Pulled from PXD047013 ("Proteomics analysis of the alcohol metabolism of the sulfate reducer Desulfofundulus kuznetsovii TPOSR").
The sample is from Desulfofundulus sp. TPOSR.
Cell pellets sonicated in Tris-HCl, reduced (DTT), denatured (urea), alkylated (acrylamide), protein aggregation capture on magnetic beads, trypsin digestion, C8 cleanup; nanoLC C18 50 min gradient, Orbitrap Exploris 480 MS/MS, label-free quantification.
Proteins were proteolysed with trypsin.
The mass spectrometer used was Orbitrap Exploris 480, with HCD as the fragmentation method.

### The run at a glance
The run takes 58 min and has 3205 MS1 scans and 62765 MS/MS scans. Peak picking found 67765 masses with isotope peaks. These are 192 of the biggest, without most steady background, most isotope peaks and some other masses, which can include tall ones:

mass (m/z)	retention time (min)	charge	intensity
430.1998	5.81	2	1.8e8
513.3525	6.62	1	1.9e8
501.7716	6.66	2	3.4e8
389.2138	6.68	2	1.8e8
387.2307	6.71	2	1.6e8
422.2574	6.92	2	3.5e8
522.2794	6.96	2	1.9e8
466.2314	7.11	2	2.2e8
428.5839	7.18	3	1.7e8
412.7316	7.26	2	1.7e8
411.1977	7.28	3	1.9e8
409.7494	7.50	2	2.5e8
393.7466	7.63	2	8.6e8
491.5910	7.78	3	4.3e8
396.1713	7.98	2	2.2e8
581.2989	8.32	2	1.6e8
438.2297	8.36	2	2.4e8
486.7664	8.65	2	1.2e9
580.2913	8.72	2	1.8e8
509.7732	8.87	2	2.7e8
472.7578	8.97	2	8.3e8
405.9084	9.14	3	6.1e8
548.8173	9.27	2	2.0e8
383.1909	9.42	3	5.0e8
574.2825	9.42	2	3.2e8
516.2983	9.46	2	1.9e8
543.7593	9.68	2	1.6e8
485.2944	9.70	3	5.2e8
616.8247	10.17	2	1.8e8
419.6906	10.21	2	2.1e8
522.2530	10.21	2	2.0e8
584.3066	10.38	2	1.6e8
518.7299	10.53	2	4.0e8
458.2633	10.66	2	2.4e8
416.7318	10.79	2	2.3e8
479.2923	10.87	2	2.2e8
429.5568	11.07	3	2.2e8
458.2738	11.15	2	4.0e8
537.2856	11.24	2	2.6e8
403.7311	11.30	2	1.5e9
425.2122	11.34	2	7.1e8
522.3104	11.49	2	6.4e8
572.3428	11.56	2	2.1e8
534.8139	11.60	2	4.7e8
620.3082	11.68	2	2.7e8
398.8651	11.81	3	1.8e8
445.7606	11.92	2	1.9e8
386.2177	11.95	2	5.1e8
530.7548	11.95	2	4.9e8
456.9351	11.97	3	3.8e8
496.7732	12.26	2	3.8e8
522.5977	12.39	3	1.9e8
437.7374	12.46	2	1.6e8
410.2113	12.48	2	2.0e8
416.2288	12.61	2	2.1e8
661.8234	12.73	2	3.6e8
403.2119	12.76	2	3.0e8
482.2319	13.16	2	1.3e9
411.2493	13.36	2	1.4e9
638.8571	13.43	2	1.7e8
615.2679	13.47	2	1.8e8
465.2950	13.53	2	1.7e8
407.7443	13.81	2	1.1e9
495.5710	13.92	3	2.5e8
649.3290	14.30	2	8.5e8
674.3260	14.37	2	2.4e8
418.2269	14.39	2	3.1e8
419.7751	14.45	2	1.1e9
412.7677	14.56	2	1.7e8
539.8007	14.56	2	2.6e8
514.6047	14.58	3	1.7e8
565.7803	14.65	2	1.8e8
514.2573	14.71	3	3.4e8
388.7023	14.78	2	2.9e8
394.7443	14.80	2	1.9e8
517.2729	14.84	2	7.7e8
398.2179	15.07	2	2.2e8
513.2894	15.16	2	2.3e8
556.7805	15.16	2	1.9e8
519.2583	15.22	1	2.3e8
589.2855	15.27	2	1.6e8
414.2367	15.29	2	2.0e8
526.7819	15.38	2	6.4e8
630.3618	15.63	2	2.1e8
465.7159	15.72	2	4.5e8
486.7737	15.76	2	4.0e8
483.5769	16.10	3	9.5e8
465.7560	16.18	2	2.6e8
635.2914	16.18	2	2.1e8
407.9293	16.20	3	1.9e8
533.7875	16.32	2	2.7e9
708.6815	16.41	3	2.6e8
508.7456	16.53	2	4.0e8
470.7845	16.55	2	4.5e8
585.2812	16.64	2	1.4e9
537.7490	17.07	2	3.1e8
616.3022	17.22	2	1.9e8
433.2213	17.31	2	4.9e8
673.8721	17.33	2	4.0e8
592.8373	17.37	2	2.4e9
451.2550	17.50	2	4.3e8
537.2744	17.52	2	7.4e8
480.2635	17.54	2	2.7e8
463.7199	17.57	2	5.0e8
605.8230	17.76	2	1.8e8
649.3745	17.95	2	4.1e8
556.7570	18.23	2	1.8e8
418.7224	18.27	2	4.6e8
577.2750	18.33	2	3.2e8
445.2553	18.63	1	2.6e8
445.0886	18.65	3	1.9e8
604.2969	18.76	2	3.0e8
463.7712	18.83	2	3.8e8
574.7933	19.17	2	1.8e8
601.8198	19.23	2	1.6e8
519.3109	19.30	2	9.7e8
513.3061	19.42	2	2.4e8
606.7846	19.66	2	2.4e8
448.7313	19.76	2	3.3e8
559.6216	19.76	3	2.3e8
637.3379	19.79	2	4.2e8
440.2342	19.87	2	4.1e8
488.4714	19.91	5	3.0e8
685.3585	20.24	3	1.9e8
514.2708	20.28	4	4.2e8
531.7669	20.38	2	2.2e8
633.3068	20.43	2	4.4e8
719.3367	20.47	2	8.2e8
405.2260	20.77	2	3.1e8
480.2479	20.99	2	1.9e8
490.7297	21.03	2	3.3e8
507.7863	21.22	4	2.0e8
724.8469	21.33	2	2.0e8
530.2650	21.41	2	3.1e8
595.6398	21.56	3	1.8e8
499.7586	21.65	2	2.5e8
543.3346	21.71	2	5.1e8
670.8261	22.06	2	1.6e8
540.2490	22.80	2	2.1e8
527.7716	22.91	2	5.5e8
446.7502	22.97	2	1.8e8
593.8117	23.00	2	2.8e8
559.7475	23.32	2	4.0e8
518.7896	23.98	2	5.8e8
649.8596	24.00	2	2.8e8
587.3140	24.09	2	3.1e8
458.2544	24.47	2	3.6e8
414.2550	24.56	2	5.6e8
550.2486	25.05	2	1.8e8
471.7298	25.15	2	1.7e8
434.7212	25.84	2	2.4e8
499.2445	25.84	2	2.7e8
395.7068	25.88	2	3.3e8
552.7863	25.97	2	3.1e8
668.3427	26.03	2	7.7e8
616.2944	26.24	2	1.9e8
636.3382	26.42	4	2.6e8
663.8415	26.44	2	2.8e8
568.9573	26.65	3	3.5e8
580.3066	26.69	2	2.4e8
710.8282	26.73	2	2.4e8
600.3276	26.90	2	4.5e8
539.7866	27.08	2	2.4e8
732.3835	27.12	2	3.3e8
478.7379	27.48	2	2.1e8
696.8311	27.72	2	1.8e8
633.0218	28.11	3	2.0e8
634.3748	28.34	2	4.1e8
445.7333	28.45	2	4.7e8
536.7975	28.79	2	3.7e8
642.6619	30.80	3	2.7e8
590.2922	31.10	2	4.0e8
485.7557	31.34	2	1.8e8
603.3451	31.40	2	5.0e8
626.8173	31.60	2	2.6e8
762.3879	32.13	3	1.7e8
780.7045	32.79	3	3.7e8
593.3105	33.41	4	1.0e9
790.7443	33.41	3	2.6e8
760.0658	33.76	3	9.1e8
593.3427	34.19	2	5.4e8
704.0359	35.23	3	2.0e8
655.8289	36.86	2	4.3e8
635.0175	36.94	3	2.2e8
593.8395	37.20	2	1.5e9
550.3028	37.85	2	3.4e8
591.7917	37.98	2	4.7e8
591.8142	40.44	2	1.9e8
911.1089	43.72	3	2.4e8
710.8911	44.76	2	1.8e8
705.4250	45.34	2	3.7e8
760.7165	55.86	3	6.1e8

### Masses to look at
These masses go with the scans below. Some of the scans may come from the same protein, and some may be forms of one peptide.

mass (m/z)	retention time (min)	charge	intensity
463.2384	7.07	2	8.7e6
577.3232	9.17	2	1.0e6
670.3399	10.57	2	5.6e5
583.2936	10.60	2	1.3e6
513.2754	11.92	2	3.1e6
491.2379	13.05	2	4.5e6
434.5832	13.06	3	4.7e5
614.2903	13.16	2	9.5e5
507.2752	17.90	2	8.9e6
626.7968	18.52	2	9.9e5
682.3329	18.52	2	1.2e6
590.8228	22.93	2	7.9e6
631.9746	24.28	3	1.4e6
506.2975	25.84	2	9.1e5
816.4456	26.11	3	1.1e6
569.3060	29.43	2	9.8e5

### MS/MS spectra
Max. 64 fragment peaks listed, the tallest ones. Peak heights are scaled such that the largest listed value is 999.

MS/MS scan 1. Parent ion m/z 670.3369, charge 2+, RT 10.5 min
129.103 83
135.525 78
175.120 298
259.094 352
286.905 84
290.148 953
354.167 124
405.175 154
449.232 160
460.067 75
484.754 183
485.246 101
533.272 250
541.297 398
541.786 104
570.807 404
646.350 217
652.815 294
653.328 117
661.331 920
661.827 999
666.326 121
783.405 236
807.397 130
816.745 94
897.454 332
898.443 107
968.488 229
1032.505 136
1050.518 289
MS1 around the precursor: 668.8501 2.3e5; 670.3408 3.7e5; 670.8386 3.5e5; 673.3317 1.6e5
Best candidate: EELANHLKDDR, probability 99%
Fragment assignments:
129.103 83 ?
135.525 78 ?
175.120 298 y1
259.094 352 b2
286.905 84 ?
290.148 953 y2
354.167 124 b3-H2O
405.175 154 y3
449.232 160 y7++
460.067 75 ?
484.754 183 y8++
485.246 101 ?
533.272 250 y4
541.297 398 y9++
541.786 104 ?
570.807 404 ?
646.350 217 y5
652.815 294 ?
653.328 117 ?
661.331 920 prec-H2O++
661.827 999 prec-NH3++
666.326 121 ?
783.405 236 y6
807.397 130 b7
816.745 94 ?
897.454 332 y7
898.443 107 ?
968.488 229 y8
1032.505 136 b9-H2O
1050.518 289 b9

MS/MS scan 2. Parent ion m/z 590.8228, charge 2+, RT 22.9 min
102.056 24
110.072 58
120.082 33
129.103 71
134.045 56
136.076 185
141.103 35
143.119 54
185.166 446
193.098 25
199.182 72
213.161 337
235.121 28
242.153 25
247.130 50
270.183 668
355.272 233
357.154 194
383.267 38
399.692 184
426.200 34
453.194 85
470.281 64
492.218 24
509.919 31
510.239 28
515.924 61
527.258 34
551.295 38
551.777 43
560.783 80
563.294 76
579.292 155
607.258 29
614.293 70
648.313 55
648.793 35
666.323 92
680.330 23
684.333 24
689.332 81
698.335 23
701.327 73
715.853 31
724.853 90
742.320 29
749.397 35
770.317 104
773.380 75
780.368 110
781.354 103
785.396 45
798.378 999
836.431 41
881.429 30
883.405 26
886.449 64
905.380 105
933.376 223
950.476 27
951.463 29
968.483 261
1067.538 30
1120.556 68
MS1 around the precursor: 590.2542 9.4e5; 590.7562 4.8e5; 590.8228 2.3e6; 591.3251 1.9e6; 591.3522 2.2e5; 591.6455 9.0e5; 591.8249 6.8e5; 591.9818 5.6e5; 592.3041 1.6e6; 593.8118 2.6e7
Best candidate: LVGLPSSGLHSN, probability 99%
Fragment assignments:
102.056 24 ?
110.072 58 Imm-H
120.082 33 ?
129.103 71 ?
134.045 56 ?
136.076 185 ?
141.103 35 ?
143.119 54 ?
185.166 446 a2
193.098 25 ?
199.182 72 ?
213.161 337 b2
235.121 28 ?
242.153 25 ?
247.130 50 ?
270.183 668 b3
355.272 233 a4
357.154 194 y3
383.267 38 b4
399.692 184 y8++
426.200 34 ?
453.194 85 ?
470.281 64 ?
492.218 24 ?
509.919 31 ?
510.239 28 y5-NH3
515.924 61 ?
527.258 34 y5
551.295 38 ?
551.777 43 ?
560.783 80 ?
563.294 76 ?
579.292 155 int(PSSGLH)
607.258 29 ?
614.293 70 y6
648.313 55 ?
648.793 35 ?
666.323 92 ?
680.330 23 ?
684.333 24 ?
689.332 81 ?
698.335 23 ?
701.327 73 y7
715.853 31 ?
724.853 90 ?
742.320 29 ?
749.397 35 ?
770.317 104 ?
773.380 75 ?
780.368 110 y8-H2O
781.354 103 y8-NH3
785.396 45 ?
798.378 999 y8
836.431 41 ?
881.429 30 ?
883.405 26 ?
886.449 64 ?
905.380 105 ?
933.376 223 ?
950.476 27 y10-H2O
951.463 29 y10-NH3
968.483 261 y10
1067.538 30 ?
1120.556 68 ?

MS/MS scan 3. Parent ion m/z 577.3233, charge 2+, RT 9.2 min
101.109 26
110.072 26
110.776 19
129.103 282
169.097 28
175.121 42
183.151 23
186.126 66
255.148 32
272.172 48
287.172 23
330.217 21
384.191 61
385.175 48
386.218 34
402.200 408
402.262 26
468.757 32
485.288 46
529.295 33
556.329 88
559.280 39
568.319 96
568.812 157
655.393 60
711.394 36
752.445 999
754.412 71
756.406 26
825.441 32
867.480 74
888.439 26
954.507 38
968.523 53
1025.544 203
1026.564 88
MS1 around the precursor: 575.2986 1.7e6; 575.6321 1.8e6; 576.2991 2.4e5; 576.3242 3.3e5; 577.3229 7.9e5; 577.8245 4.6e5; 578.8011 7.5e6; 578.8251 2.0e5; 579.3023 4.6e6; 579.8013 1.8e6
Best candidate: KGTDPVAVNPR, probability 99%
Fragment assignments:
101.109 26 a1
110.072 26 ?
110.776 19 ?
129.103 282 ?
169.097 28 b2-NH3
175.121 42 y1
183.151 23 ?
186.126 66 b2
255.148 32 y2-NH3
272.172 48 y2
287.172 23 b3
330.217 21 ?
384.191 61 b4-H2O
385.175 48 b4-NH3
386.218 34 y3
402.200 408 b4
402.262 26 ?
468.757 32 ?
485.288 46 y4
529.295 33 ?
556.329 88 y5
559.280 39 ?
568.319 96 prec-H2O++
568.812 157 prec-NH3++
655.393 60 y6
711.394 36 ?
752.445 999 y7
754.412 71 ?
756.406 26 ?
825.441 32 ?
867.480 74 y8
888.439 26 ?
954.507 38 ?
968.523 53 y9
1025.544 203 y10
1026.564 88 ?

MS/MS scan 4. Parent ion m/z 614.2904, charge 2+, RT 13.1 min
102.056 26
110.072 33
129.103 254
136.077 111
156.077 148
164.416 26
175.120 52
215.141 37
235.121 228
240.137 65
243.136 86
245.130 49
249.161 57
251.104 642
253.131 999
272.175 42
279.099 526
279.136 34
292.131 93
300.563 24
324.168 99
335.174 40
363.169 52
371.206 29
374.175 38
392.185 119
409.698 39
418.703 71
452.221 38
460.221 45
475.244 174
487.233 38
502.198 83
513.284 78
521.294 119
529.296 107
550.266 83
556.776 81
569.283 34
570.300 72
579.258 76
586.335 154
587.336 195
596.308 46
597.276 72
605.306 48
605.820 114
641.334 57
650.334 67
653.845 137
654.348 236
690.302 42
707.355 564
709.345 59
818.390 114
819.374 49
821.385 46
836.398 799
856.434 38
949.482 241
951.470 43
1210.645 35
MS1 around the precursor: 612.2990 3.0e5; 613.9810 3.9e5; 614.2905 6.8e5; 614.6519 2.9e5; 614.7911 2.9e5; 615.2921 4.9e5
Best candidate: DYIEGESMRK, probability 99%
Fragment assignments:
102.056 26 Imm-E
110.072 33 ?
129.103 254 y1-H2O
136.077 111 Imm-Y
156.077 148 ?
164.416 26 ?
175.120 52 ?
215.141 37 int(IE-CO)
235.121 228 ?
240.137 65 ?
243.136 86 int(IE)
245.130 49 ?
249.161 57 ?
251.104 642 a2
253.131 999 ?
272.175 42 ?
279.099 526 b2
279.136 34 ?
292.131 93 ?
300.563 24 ?
324.168 99 ?
335.174 40 ?
363.169 52 ?
371.206 29 ?
374.175 38 b3-H2O
392.185 119 b3
409.698 39 y7-H2O++
418.703 71 y7++
452.221 38 ?
460.221 45 ?
475.244 174 y8++
487.233 38 ?
502.198 83 ?
513.284 78 ?
521.294 119 y4
529.296 107 ?
550.266 83 ?
556.776 81 y9++
569.283 34 ?
570.300 72 ?
579.258 76 ?
586.335 154 ?
587.336 195 ?
596.308 46 ?
597.276 72 ?
605.306 48 ?
605.820 114 ?
641.334 57 ?
650.334 67 y5
653.845 137 ?
654.348 236 ?
690.302 42 ?
707.355 564 y6
709.345 59 ?
818.390 114 y7-H2O
819.374 49 y7-NH3
821.385 46 ?
836.398 799 y7
856.434 38 ?
949.482 241 y8
951.470 43 ?
1210.645 35 ?

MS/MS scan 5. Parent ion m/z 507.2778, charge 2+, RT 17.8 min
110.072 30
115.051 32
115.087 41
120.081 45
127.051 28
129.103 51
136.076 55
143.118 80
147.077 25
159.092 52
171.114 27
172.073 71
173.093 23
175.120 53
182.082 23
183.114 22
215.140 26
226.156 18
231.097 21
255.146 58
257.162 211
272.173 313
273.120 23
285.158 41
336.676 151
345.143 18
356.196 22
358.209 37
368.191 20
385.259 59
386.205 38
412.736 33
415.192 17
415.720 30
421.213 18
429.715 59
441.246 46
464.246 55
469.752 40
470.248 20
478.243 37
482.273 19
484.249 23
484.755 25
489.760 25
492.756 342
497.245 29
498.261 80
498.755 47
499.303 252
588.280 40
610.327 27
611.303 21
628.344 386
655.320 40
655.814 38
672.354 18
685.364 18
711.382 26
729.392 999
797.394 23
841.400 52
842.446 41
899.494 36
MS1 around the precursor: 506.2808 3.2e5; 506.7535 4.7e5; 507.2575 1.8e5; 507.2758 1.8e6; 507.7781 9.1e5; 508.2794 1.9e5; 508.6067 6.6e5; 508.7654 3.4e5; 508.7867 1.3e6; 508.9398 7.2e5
Best candidate: GGGLTENIPR, probability 99%
Fragment assignments:
110.072 30 ?
115.051 32 b2
115.087 41 ?
120.081 45 ?
127.051 28 ?
129.103 51 ?
136.076 55 ?
143.118 80 int(GL-CO)
147.077 25 ?
159.092 52 ?
171.114 27 int(GL)
172.073 71 b3
173.093 23 ?
175.120 53 y1
182.082 23 ?
183.114 22 ?
215.140 26 int(LT)
226.156 18 ?
231.097 21 int(TE)
255.146 58 y2-NH3
257.162 211 a4
272.173 313 y2
273.120 23 ?
285.158 41 b4
336.676 151 ?
345.143 18 int(TEN)
356.196 22 y6-H2O++
358.209 37 a5
368.191 20 b5-H2O
385.259 59 y3
386.205 38 b5
412.736 33 y7-H2O++
415.192 17 ?
415.720 30 ?
421.213 18 ?
429.715 59 ?
441.246 46 y8-H2O++
464.246 55 ?
469.752 40 ?
470.248 20 y9-NH3++
478.243 37 ?
482.273 19 y4-NH3
484.249 23 ?
484.755 25 ?
489.760 25 ?
492.756 342 ?
497.245 29 ?
498.261 80 ?
498.755 47 ?
499.303 252 y4
588.280 40 ?
610.327 27 ?
611.303 21 ?
628.344 386 y5
655.320 40 ?
655.814 38 ?
672.354 18 ?
685.364 18 ?
711.382 26 y6-H2O
729.392 999 y6
797.394 23 ?
841.400 52 ?
842.446 41 ?
899.494 36 y8

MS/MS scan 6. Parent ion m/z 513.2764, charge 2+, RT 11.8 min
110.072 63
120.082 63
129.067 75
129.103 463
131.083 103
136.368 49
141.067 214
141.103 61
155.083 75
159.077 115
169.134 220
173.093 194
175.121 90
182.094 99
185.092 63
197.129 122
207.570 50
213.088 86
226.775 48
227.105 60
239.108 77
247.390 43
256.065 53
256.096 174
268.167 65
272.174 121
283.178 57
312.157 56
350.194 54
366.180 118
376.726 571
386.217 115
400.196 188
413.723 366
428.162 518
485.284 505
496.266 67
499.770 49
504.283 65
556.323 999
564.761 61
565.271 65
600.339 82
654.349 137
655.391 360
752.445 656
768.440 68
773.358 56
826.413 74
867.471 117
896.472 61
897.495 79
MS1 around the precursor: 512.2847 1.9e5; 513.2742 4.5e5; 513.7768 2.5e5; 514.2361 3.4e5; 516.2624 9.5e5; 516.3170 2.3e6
Against scan 3, the neutral mass is about 128.09 Da lighter. Shared peaks include that scan's y1, y2, y3, y4, y5, y6, y7 and y8. Shifted by that mass: scan 3's b3 to 159.08 (b2 here).
Best candidate: GTDPVAVNPR, probability 99%
Fragment assignments:
110.072 63 ?
120.082 63 ?
129.067 75 ?
129.103 463 ?
131.083 103 a2
136.368 49 ?
141.067 214 b2-H2O
141.103 61 ?
155.083 75 ?
159.077 115 b2
169.134 220 int(PV-CO)
173.093 194 ?
175.121 90 y1
182.094 99 ?
185.092 63 int(DP-CO)
197.129 122 int(PV)
207.570 50 ?
213.088 86 int(DP)
226.775 48 ?
227.105 60 ?
239.108 77 ?
247.390 43 ?
256.065 53 ?
256.096 174 b3-H2O
268.167 65 int(PVA)
272.174 121 y2
283.178 57 ?
312.157 56 int(DPV)
350.194 54 ?
366.180 118 ?
376.726 571 y7++
386.217 115 y3
400.196 188 ?
413.723 366 ?
428.162 518 ?
485.284 505 y4
496.266 67 ?
499.770 49 ?
504.283 65 ?
556.323 999 y5
564.761 61 ?
565.271 65 ?
600.339 82 ?
654.349 137 ?
655.391 360 y6
752.445 656 y7
768.440 68 ?
773.358 56 ?
826.413 74 ?
867.471 117 y8
896.472 61 ?
897.495 79 ?

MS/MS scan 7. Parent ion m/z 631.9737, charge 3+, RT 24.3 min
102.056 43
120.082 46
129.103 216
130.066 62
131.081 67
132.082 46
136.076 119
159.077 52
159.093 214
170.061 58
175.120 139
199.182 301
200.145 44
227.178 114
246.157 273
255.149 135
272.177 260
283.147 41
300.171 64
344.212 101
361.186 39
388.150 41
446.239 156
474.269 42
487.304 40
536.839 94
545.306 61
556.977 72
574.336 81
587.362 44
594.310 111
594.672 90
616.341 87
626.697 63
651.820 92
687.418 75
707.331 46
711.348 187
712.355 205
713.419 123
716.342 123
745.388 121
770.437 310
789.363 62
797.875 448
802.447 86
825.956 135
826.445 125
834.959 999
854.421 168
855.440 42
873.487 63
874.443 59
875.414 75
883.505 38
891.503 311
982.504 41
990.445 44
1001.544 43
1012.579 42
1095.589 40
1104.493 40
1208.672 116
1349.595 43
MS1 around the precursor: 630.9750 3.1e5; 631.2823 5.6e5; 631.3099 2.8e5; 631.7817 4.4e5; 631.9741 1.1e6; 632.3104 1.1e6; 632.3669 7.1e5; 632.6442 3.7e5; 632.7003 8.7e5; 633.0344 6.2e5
Best candidate: WLYEDGEQKEAALDAR, probability 99%
Fragment assignments:
102.056 43 Imm-E
120.082 46 ?
129.103 216 ?
130.066 62 ?
131.081 67 ?
132.082 46 ?
136.076 119 Imm-Y
159.077 52 ?
159.093 214 Imm-W
170.061 58 ?
175.120 139 y1
199.182 301 ?
200.145 44 ?
227.178 114 ?
246.157 273 y2
255.149 135 ?
272.177 260 a2
283.147 41 ?
300.171 64 b2
344.212 101 ?
361.186 39 y3
388.150 41 ?
446.239 156 ?
474.269 42 y4
487.304 40 ?
536.839 94 ?
545.306 61 y5
556.977 72 ?
574.336 81 ?
587.362 44 ?
594.310 111 y11++
594.672 90 ?
616.341 87 y6
626.697 63 ?
651.820 92 y12++
687.418 75 ?
707.331 46 y13-H2O++
711.348 187 ?
712.355 205 ?
713.419 123 ?
716.342 123 y13++
745.388 121 y7
770.437 310 ?
789.363 62 y14-NH3++
797.875 448 y14++
802.447 86 ?
825.956 135 ?
826.445 125 ?
834.959 999 ?
854.421 168 y15++
855.440 42 ?
873.487 63 y8
874.443 59 ?
875.414 75 ?
883.505 38 ?
891.503 311 ?
982.504 41 ?
990.445 44 ?
1001.544 43 y9
1012.579 42 ?
1095.589 40 ?
1104.493 40 ?
1208.672 116 ?
1349.595 43 b11

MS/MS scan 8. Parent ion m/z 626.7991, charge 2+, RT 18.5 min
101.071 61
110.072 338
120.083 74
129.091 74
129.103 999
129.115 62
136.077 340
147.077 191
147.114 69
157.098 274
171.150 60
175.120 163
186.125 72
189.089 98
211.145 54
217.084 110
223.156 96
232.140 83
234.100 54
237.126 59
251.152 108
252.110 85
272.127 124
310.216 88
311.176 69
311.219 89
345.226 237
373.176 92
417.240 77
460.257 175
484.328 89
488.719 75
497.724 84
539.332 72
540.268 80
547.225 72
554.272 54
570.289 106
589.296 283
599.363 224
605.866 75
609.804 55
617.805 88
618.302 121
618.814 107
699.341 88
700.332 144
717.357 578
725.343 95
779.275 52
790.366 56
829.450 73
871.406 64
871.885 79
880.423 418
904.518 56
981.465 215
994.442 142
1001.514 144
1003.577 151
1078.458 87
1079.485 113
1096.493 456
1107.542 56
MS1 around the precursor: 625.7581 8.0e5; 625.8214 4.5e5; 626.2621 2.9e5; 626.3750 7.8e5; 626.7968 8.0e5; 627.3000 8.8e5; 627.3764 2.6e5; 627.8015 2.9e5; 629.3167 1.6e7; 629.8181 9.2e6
Best candidate: GVDTYQEDLGR, probability 99%
Fragment assignments:
101.071 61 Imm-Q
110.072 338 ?
120.083 74 ?
129.091 74 ?
129.103 999 a2
129.115 62 Imm-R
136.077 340 Imm-Y
147.077 191 ?
147.114 69 ?
157.098 274 b2
171.150 60 ?
175.120 163 y1
186.125 72 ?
189.089 98 int(DT-CO)
211.145 54 ?
217.084 110 int(DT)
223.156 96 ?
232.140 83 y2
234.100 54 ?
237.126 59 ?
251.152 108 ?
252.110 85 ?
272.127 124 b3
310.216 88 ?
311.176 69 ?
311.219 89 ?
345.226 237 y3
373.176 92 b4
417.240 77 ?
460.257 175 y4
484.328 89 ?
488.719 75 ?
497.724 84 ?
539.332 72 ?
540.268 80 ?
547.225 72 ?
554.272 54 ?
570.289 106 ?
589.296 283 y5
599.363 224 ?
605.866 75 ?
609.804 55 ?
617.805 88 ?
618.302 121 ?
618.814 107 ?
699.341 88 y6-H2O
700.332 144 y6-NH3
717.357 578 y6
725.343 95 ?
779.275 52 ?
790.366 56 ?
829.450 73 ?
871.406 64 ?
871.885 79 ?
880.423 418 y7
904.518 56 ?
981.465 215 y8
994.442 142 ?
1001.514 144 ?
1003.577 151 ?
1078.458 87 b10
1079.485 113 y9-NH3
1096.493 456 y9
1107.542 56 ?

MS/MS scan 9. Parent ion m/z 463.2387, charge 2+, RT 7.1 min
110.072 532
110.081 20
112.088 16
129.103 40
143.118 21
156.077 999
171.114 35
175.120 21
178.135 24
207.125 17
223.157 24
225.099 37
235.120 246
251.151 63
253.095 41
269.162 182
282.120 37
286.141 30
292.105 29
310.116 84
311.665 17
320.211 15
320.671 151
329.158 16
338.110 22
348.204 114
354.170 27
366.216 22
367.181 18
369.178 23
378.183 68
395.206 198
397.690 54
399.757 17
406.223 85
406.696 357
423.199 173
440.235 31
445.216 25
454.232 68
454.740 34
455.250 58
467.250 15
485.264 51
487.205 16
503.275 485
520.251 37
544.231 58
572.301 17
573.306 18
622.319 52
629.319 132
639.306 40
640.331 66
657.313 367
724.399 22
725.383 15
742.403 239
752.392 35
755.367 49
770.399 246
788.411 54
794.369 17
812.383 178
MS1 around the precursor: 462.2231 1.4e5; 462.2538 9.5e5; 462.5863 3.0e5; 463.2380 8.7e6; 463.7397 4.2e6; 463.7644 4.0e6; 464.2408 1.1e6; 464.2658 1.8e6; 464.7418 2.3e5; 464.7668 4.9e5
Best candidate: IGDHPHIH, probability 99%
Fragment assignments:
110.072 532 Imm-H
110.081 20 ?
112.088 16 ?
129.103 40 ?
143.118 21 a2
156.077 999 y1
171.114 35 b2
175.120 21 ?
178.135 24 ?
207.125 17 int(HP-CO)
223.157 24 ?
225.099 37 int(DH-CO)
235.120 246 int(HP)
251.151 63 y2-H2O
253.095 41 int(DH)
269.162 182 y2
282.120 37 ?
286.141 30 b3
292.105 29 ?
310.116 84 int(GDH)
311.665 17 ?
320.211 15 ?
320.671 151 y5++
329.158 16 b6++
338.110 22 ?
348.204 114 int(PHI)
354.170 27 ?
366.216 22 ?
367.181 18 ?
369.178 23 y6-H2O++
378.183 68 y6++
395.206 198 a4
397.690 54 y7-H2O++
399.757 17 ?
406.223 85 y3
406.696 357 y7++
423.199 173 b4
440.235 31 ?
445.216 25 ?
454.232 68 prec-H2O++
454.740 34 ?
455.250 58 ?
467.250 15 ?
485.264 51 y4-H2O
487.205 16 int(DHPH)
503.275 485 y4
520.251 37 b5
544.231 58 ?
572.301 17 ?
573.306 18 ?
622.319 52 ?
629.319 132 a6
639.306 40 b6-H2O
640.331 66 y5
657.313 367 b6
724.399 22 ?
725.383 15 ?
742.403 239 a7
752.392 35 b7-H2O
755.367 49 y6
770.399 246 b7
788.411 54 ?
794.369 17 y7-H2O
812.383 178 y7

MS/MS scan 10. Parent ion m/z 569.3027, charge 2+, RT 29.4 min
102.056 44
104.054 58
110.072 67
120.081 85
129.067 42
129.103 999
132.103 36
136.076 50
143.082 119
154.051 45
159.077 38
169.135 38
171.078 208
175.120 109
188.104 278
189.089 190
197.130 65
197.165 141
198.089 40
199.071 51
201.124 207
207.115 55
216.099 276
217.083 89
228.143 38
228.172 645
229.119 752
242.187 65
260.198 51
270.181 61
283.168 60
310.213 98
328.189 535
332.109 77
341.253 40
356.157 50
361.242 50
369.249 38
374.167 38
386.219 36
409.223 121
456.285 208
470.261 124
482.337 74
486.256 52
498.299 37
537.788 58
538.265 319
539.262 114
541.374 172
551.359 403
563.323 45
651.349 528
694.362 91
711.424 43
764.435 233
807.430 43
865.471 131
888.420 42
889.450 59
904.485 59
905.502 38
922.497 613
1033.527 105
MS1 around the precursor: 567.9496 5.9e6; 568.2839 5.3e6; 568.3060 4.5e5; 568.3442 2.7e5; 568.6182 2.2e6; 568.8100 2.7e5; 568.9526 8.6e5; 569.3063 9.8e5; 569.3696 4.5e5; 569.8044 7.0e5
Best candidate: NTGTLLESFR, probability 99%
Fragment assignments:
102.056 44 Imm-E
104.054 58 ?
110.072 67 ?
120.081 85 Imm-F
129.067 42 ?
129.103 999 ?
132.103 36 ?
136.076 50 ?
143.082 119 ?
154.051 45 ?
159.077 38 ?
169.135 38 ?
171.078 208 ?
175.120 109 y1
188.104 278 a2
189.089 190 ?
197.130 65 ?
197.165 141 ?
198.089 40 b2-H2O
199.071 51 b2-NH3
201.124 207 ?
207.115 55 ?
216.099 276 b2
217.083 89 ?
228.143 38 ?
228.172 645 ?
229.119 752 ?
242.187 65 ?
260.198 51 ?
270.181 61 ?
283.168 60 ?
310.213 98 ?
328.189 535 ?
332.109 77 ?
341.253 40 ?
356.157 50 b4-H2O
361.242 50 ?
369.249 38 ?
374.167 38 b4
386.219 36 ?
409.223 121 y3
456.285 208 ?
470.261 124 ?
482.337 74 ?
486.256 52 ?
498.299 37 ?
537.788 58 ?
538.265 319 y4
539.262 114 ?
541.374 172 ?
551.359 403 ?
563.323 45 ?
651.349 528 y5
694.362 91 ?
711.424 43 ?
764.435 233 y6
807.430 43 ?
865.471 131 ?
888.420 42 ?
889.450 59 ?
904.485 59 y8-H2O
905.502 38 ?
922.497 613 y8
1033.527 105 ?

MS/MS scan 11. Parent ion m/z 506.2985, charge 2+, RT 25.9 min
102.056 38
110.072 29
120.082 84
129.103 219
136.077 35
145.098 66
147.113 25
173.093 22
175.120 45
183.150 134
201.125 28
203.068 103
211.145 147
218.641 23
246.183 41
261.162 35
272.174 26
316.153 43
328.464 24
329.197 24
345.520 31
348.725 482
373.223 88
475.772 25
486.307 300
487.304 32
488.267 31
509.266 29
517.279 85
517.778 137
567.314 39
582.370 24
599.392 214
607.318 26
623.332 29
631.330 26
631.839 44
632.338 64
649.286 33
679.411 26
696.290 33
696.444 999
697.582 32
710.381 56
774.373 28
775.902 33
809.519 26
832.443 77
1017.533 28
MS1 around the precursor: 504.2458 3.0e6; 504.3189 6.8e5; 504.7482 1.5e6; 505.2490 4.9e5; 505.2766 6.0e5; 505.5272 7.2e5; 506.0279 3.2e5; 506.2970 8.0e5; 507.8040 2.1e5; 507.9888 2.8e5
Best candidate: SDIPLITPR, probability 99%
Fragment assignments:
102.056 38 ?
110.072 29 ?
120.082 84 ?
129.103 219 ?
136.077 35 ?
145.098 66 ?
147.113 25 ?
173.093 22 ?
175.120 45 y1
183.150 134 int(IP-CO)
201.125 28 ?
203.068 103 b2
211.145 147 int(IP)
218.641 23 ?
246.183 41 ?
261.162 35 ?
272.174 26 y2
316.153 43 b3
328.464 24 ?
329.197 24 ?
345.520 31 ?
348.725 482 y6++
373.223 88 y3
475.772 25 ?
486.307 300 y4
487.304 32 ?
488.267 31 ?
509.266 29 ?
517.279 85 ?
517.778 137 ?
567.314 39 ?
582.370 24 y5-NH3
599.392 214 y5
607.318 26 ?
623.332 29 ?
631.330 26 ?
631.839 44 ?
632.338 64 ?
649.286 33 ?
679.411 26 ?
696.290 33 ?
696.444 999 y6
697.582 32 ?
710.381 56 ?
774.373 28 ?
775.902 33 ?
809.519 26 ?
832.443 77 ?
1017.533 28 ?

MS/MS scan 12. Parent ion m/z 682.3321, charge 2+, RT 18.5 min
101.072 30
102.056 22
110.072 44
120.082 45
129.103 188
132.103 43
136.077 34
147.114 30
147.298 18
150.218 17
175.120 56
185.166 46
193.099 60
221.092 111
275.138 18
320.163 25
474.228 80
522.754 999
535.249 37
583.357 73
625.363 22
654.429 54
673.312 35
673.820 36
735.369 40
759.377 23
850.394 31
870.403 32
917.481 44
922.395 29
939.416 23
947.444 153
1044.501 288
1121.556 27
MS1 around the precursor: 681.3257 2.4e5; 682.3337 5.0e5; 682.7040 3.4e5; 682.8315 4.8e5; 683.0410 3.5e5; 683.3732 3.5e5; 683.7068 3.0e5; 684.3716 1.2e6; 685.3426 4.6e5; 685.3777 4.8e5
Best candidate: GYVPPDSISGTDR, probability 99%
Fragment assignments:
101.072 30 ?
102.056 22 ?
110.072 44 ?
120.082 45 ?
129.103 188 ?
132.103 43 ?
136.077 34 Imm-Y
147.114 30 ?
147.298 18 ?
150.218 17 ?
175.120 56 y1
185.166 46 ?
193.099 60 a2
221.092 111 b2
275.138 18 ?
320.163 25 b3
474.228 80 y9++
522.754 999 y10++
535.249 37 y5
583.357 73 ?
625.363 22 ?
654.429 54 ?
673.312 35 ?
673.820 36 prec-NH3++
735.369 40 y7
759.377 23 ?
850.394 31 y8
870.403 32 ?
917.481 44 ?
922.395 29 ?
939.416 23 ?
947.444 153 y9
1044.501 288 y10
1121.556 27 ?

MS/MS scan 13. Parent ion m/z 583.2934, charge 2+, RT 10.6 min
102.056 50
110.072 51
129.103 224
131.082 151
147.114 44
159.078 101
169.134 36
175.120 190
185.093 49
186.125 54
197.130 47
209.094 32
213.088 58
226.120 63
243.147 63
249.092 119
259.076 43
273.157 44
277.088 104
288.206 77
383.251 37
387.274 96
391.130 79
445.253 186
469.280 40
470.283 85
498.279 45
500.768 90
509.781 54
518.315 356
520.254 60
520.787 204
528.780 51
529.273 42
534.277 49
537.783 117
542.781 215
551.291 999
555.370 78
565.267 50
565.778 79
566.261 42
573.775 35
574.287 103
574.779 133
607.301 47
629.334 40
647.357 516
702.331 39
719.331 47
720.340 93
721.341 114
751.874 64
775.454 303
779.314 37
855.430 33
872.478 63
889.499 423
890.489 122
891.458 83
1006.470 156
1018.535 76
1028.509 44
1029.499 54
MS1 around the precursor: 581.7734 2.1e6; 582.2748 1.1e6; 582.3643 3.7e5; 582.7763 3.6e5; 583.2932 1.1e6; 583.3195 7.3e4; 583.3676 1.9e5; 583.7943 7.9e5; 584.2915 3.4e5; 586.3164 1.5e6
Best candidate: M(+15.99)ENKEMVIR, probability 99%
Fragment assignments:
102.056 50 Imm-E
110.072 51 ?
129.103 224 ?
131.082 151 ?
147.114 44 ?
159.078 101 ?
169.134 36 ?
175.120 190 y1
185.093 49 ?
186.125 54 ?
197.130 47 ?
209.094 32 ?
213.088 58 b2-CH4SO
226.120 63 ?
243.147 63 int(NK)
249.092 119 a2
259.076 43 b2-H2O
273.157 44 ?
277.088 104 b2
288.206 77 y2
383.251 37 ?
387.274 96 y3
391.130 79 b3
445.253 186 y7++
469.280 40 ?
470.283 85 ?
498.279 45 ?
500.768 90 y8-H2O++
509.781 54 ?
518.315 356 y4
520.254 60 ?
520.787 204 ?
528.780 51 ?
529.273 42 ?
534.277 49 ?
537.783 117 ?
542.781 215 ?
551.291 999 prec-CH4SO++
555.370 78 ?
565.267 50 ?
565.778 79 ?
566.261 42 ?
573.775 35 ?
574.287 103 prec-H2O++
574.779 133 prec-NH3++
607.301 47 ?
629.334 40 ?
647.357 516 y5
702.331 39 ?
719.331 47 ?
720.340 93 ?
721.341 114 ?
751.874 64 ?
775.454 303 y6
779.314 37 b6
855.430 33 ?
872.478 63 y7-NH3
889.499 423 y7
890.489 122 ?
891.458 83 ?
1006.470 156 ?
1018.535 76 y8
1028.509 44 ?
1029.499 54 ?

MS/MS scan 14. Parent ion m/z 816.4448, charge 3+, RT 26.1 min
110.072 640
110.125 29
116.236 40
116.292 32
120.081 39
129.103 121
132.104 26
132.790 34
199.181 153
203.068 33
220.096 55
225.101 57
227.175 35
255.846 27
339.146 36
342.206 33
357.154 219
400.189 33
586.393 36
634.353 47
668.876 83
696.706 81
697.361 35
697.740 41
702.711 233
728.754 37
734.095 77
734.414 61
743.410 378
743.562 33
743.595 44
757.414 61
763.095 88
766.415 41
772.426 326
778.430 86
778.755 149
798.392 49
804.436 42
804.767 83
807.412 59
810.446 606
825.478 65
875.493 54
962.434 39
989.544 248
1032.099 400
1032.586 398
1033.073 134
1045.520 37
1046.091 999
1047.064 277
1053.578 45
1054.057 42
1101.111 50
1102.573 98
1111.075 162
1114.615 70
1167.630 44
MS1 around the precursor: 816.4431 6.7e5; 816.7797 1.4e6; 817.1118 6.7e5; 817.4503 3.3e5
Best candidate: IIDGSSIRPGDRLVGLPSSGLHSN, probability 90%
Fragment assignments:
110.072 640 Imm-H
110.125 29 ?
116.236 40 ?
116.292 32 ?
120.081 39 ?
129.103 121 ?
132.104 26 ?
132.790 34 ?
199.181 153 a2
203.068 33 y2-NH3
220.096 55 y2
225.101 57 int(HS)
227.175 35 b2
255.846 27 ?
339.146 36 y3-H2O
342.206 33 b3
357.154 219 y3
400.189 33 ?
586.393 36 ?
634.353 47 b12++
668.876 83 y13++
696.706 81 ?
697.361 35 ?
697.740 41 ?
702.711 233 y21+++
728.754 37 ?
734.095 77 ?
734.414 61 ?
743.410 378 ?
743.562 33 ?
743.595 44 ?
757.414 61 ?
763.095 88 ?
766.415 41 ?
772.426 326 ?
778.430 86 ?
778.755 149 y23+++
798.392 49 y8
804.436 42 ?
804.767 83 ?
807.412 59 ?
810.446 606 prec-H2O+++
825.478 65 b16++
875.493 54 ?
962.434 39 ?
989.544 248 b20++
1032.099 400 ?
1032.586 398 ?
1033.073 134 ?
1045.520 37 ?
1046.091 999 b21++
1047.064 277 ?
1053.578 45 y21++
1054.057 42 ?
1101.111 50 ?
1102.573 98 y22-NH3++
1111.075 162 y22++
1114.615 70 b22++
1167.630 44 y23++

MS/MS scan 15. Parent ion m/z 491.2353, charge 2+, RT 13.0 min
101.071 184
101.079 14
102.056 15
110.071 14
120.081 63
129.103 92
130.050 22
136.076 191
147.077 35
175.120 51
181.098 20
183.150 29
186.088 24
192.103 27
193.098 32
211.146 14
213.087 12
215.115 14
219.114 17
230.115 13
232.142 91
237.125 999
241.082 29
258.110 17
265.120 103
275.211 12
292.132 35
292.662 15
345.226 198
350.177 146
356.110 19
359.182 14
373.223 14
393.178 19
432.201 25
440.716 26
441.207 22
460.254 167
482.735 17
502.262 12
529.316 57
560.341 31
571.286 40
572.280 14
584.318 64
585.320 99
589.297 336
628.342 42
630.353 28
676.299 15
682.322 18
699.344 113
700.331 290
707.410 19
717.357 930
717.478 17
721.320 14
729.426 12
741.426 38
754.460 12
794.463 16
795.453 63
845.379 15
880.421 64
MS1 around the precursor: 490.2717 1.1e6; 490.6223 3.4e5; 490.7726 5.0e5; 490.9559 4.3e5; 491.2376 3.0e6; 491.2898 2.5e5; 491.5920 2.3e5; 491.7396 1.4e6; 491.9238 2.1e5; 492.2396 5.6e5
Compared with scan 8, the neutral mass is about 271.13 Da lighter. Shared peaks include that scan's y1, y2, y3, y4, y5, y6 and y7.
Best candidate: TYQEDLGR, probability 90%
Fragment assignments:
101.071 184 Imm-Q
101.079 14 ?
102.056 15 Imm-E
110.071 14 ?
120.081 63 ?
129.103 92 ?
130.050 22 ?
136.076 191 Imm-Y
147.077 35 ?
175.120 51 y1
181.098 20 ?
183.150 29 ?
186.088 24 ?
192.103 27 ?
193.098 32 ?
211.146 14 ?
213.087 12 ?
215.115 14 y2-NH3
219.114 17 ?
230.115 13 int(QE-CO)
232.142 91 y2
237.125 999 a2
241.082 29 ?
258.110 17 int(QE)
265.120 103 b2
275.211 12 ?
292.132 35 int(YQ)
292.662 15 ?
345.226 198 y3
350.177 146 y6-H2O++
356.110 19 ?
359.182 14 y6++
373.223 14 ?
393.178 19 b3
432.201 25 y7-NH3++
440.716 26 y7++
441.207 22 ?
460.254 167 y4
482.735 17 ?
502.262 12 ?
529.316 57 ?
560.341 31 ?
571.286 40 y5-H2O
572.280 14 ?
584.318 64 ?
585.320 99 ?
589.297 336 y5
628.342 42 ?
630.353 28 ?
676.299 15 ?
682.322 18 ?
699.344 113 y6-H2O
700.331 290 y6-NH3
707.410 19 ?
717.357 930 y6
717.478 17 ?
721.320 14 ?
729.426 12 ?
741.426 38 ?
754.460 12 ?
794.463 16 ?
795.453 63 ?
845.379 15 ?
880.421 64 y7

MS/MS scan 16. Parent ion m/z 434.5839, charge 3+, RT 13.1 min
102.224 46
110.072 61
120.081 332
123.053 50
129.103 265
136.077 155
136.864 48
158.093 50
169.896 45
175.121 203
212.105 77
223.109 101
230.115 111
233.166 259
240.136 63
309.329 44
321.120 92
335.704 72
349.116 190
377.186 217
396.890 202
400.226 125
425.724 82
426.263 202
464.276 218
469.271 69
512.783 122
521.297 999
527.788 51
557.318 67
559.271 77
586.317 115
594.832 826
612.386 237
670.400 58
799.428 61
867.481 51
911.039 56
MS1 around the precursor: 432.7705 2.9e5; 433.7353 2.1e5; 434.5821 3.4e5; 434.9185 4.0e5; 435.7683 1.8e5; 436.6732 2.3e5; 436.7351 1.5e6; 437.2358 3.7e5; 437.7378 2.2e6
Best candidate: LFNKEIPRER, probability 99%
Fragment assignments:
102.224 46 ?
110.072 61 ?
120.081 332 Imm-F
123.053 50 ?
129.103 265 ?
136.077 155 ?
136.864 48 ?
158.093 50 y1-NH3
169.896 45 ?
175.121 203 y1
212.105 77 ?
223.109 101 ?
230.115 111 ?
233.166 259 a2
240.136 63 ?
309.329 44 ?
321.120 92 ?
335.704 72 y5++
349.116 190 ?
377.186 217 ?
396.890 202 y9+++
400.226 125 y6++
425.724 82 ?
426.263 202 ?
464.276 218 y7++
469.271 69 ?
512.783 122 y8-NH3++
521.297 999 y8++
527.788 51 ?
557.318 67 y4
559.271 77 ?
586.317 115 y9-NH3++
594.832 826 y9++
612.386 237 ?
670.400 58 y5
799.428 61 ?
867.481 51 ?
911.039 56 ?

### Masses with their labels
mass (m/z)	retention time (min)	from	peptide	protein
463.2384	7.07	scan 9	IGDHPHIH	Serine/threonine protein kinase (A0A1M6E0S9)
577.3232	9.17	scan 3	KGTDPVAVNPR	Serine/threonine protein kinase (A0A1M6E0S9)
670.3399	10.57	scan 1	EELANHLKDDR	MobA-like NTP transferase domain-containing protein (A0A1M6CUV4)
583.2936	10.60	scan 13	M(+15.99)ENKEMVIR	Uncharacterized conserved protein YloU, alkaline shock protein (Asp23) family (A0A1M6GLP0)
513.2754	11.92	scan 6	GTDPVAVNPR	Serine/threonine protein kinase (A0A1M6E0S9)
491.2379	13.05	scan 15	TYQEDLGR	purM
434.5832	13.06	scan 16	LFNKEIPRER	Serine/threonine protein kinase (A0A1M6E0S9)
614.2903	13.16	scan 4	DYIEGESMRK	Serine/threonine protein kinase (A0A1M6E0S9)
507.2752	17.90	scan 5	GGGLTENIPR	purM
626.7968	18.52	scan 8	GVDTYQEDLGR	purM
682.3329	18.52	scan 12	GYVPPDSISGTDR	Serine/threonine protein kinase (A0A1M6E0S9)
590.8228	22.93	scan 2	LVGLPSSGLHSN	purM
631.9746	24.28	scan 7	WLYEDGEQKEAALDAR	Cyclic nucleotide-binding domain-containing protein (A0A1M6AJ54)
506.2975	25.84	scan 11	SDIPLITPR	MobA-like NTP transferase domain-containing protein (A0A1M6CUV4)
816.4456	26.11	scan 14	IIDGSSIRPGDRLVGLPSSGLHSN	purM
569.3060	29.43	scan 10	NTGTLLESFR	Serine/threonine protein kinase (A0A1M6E0S9)

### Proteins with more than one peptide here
- Scans 1 and 11: 2 peptides of MobA-like NTP transferase domain-containing protein (SAMN02745219_00759, A0A1M6CUV4, Desulfofundulus thermosubterraneus). These scans cover residues 59-69 and 101-109 of its 253 residues.
- Scans 2, 5, 8, 14 and 15: 5 peptides of Phosphoribosylformylglycinamidine cyclo-ligase (purM, A0A1M6IVA6, Desulfofundulus thermosubterraneus). These scans cover residues 172-195, 211-221 and 255-264 of its 348 residues.
- Scans 3, 4, 6, 9, 10, 12 and 16: 7 peptides of Serine/threonine protein kinase (SAMN02745219_01084, A0A1M6E0S9, Desulfofundulus thermosubterraneus). These scans cover residues 418-425, 630-640, 679-688, 724-733, 812-824 and 1077-1086 of its 1517 residues.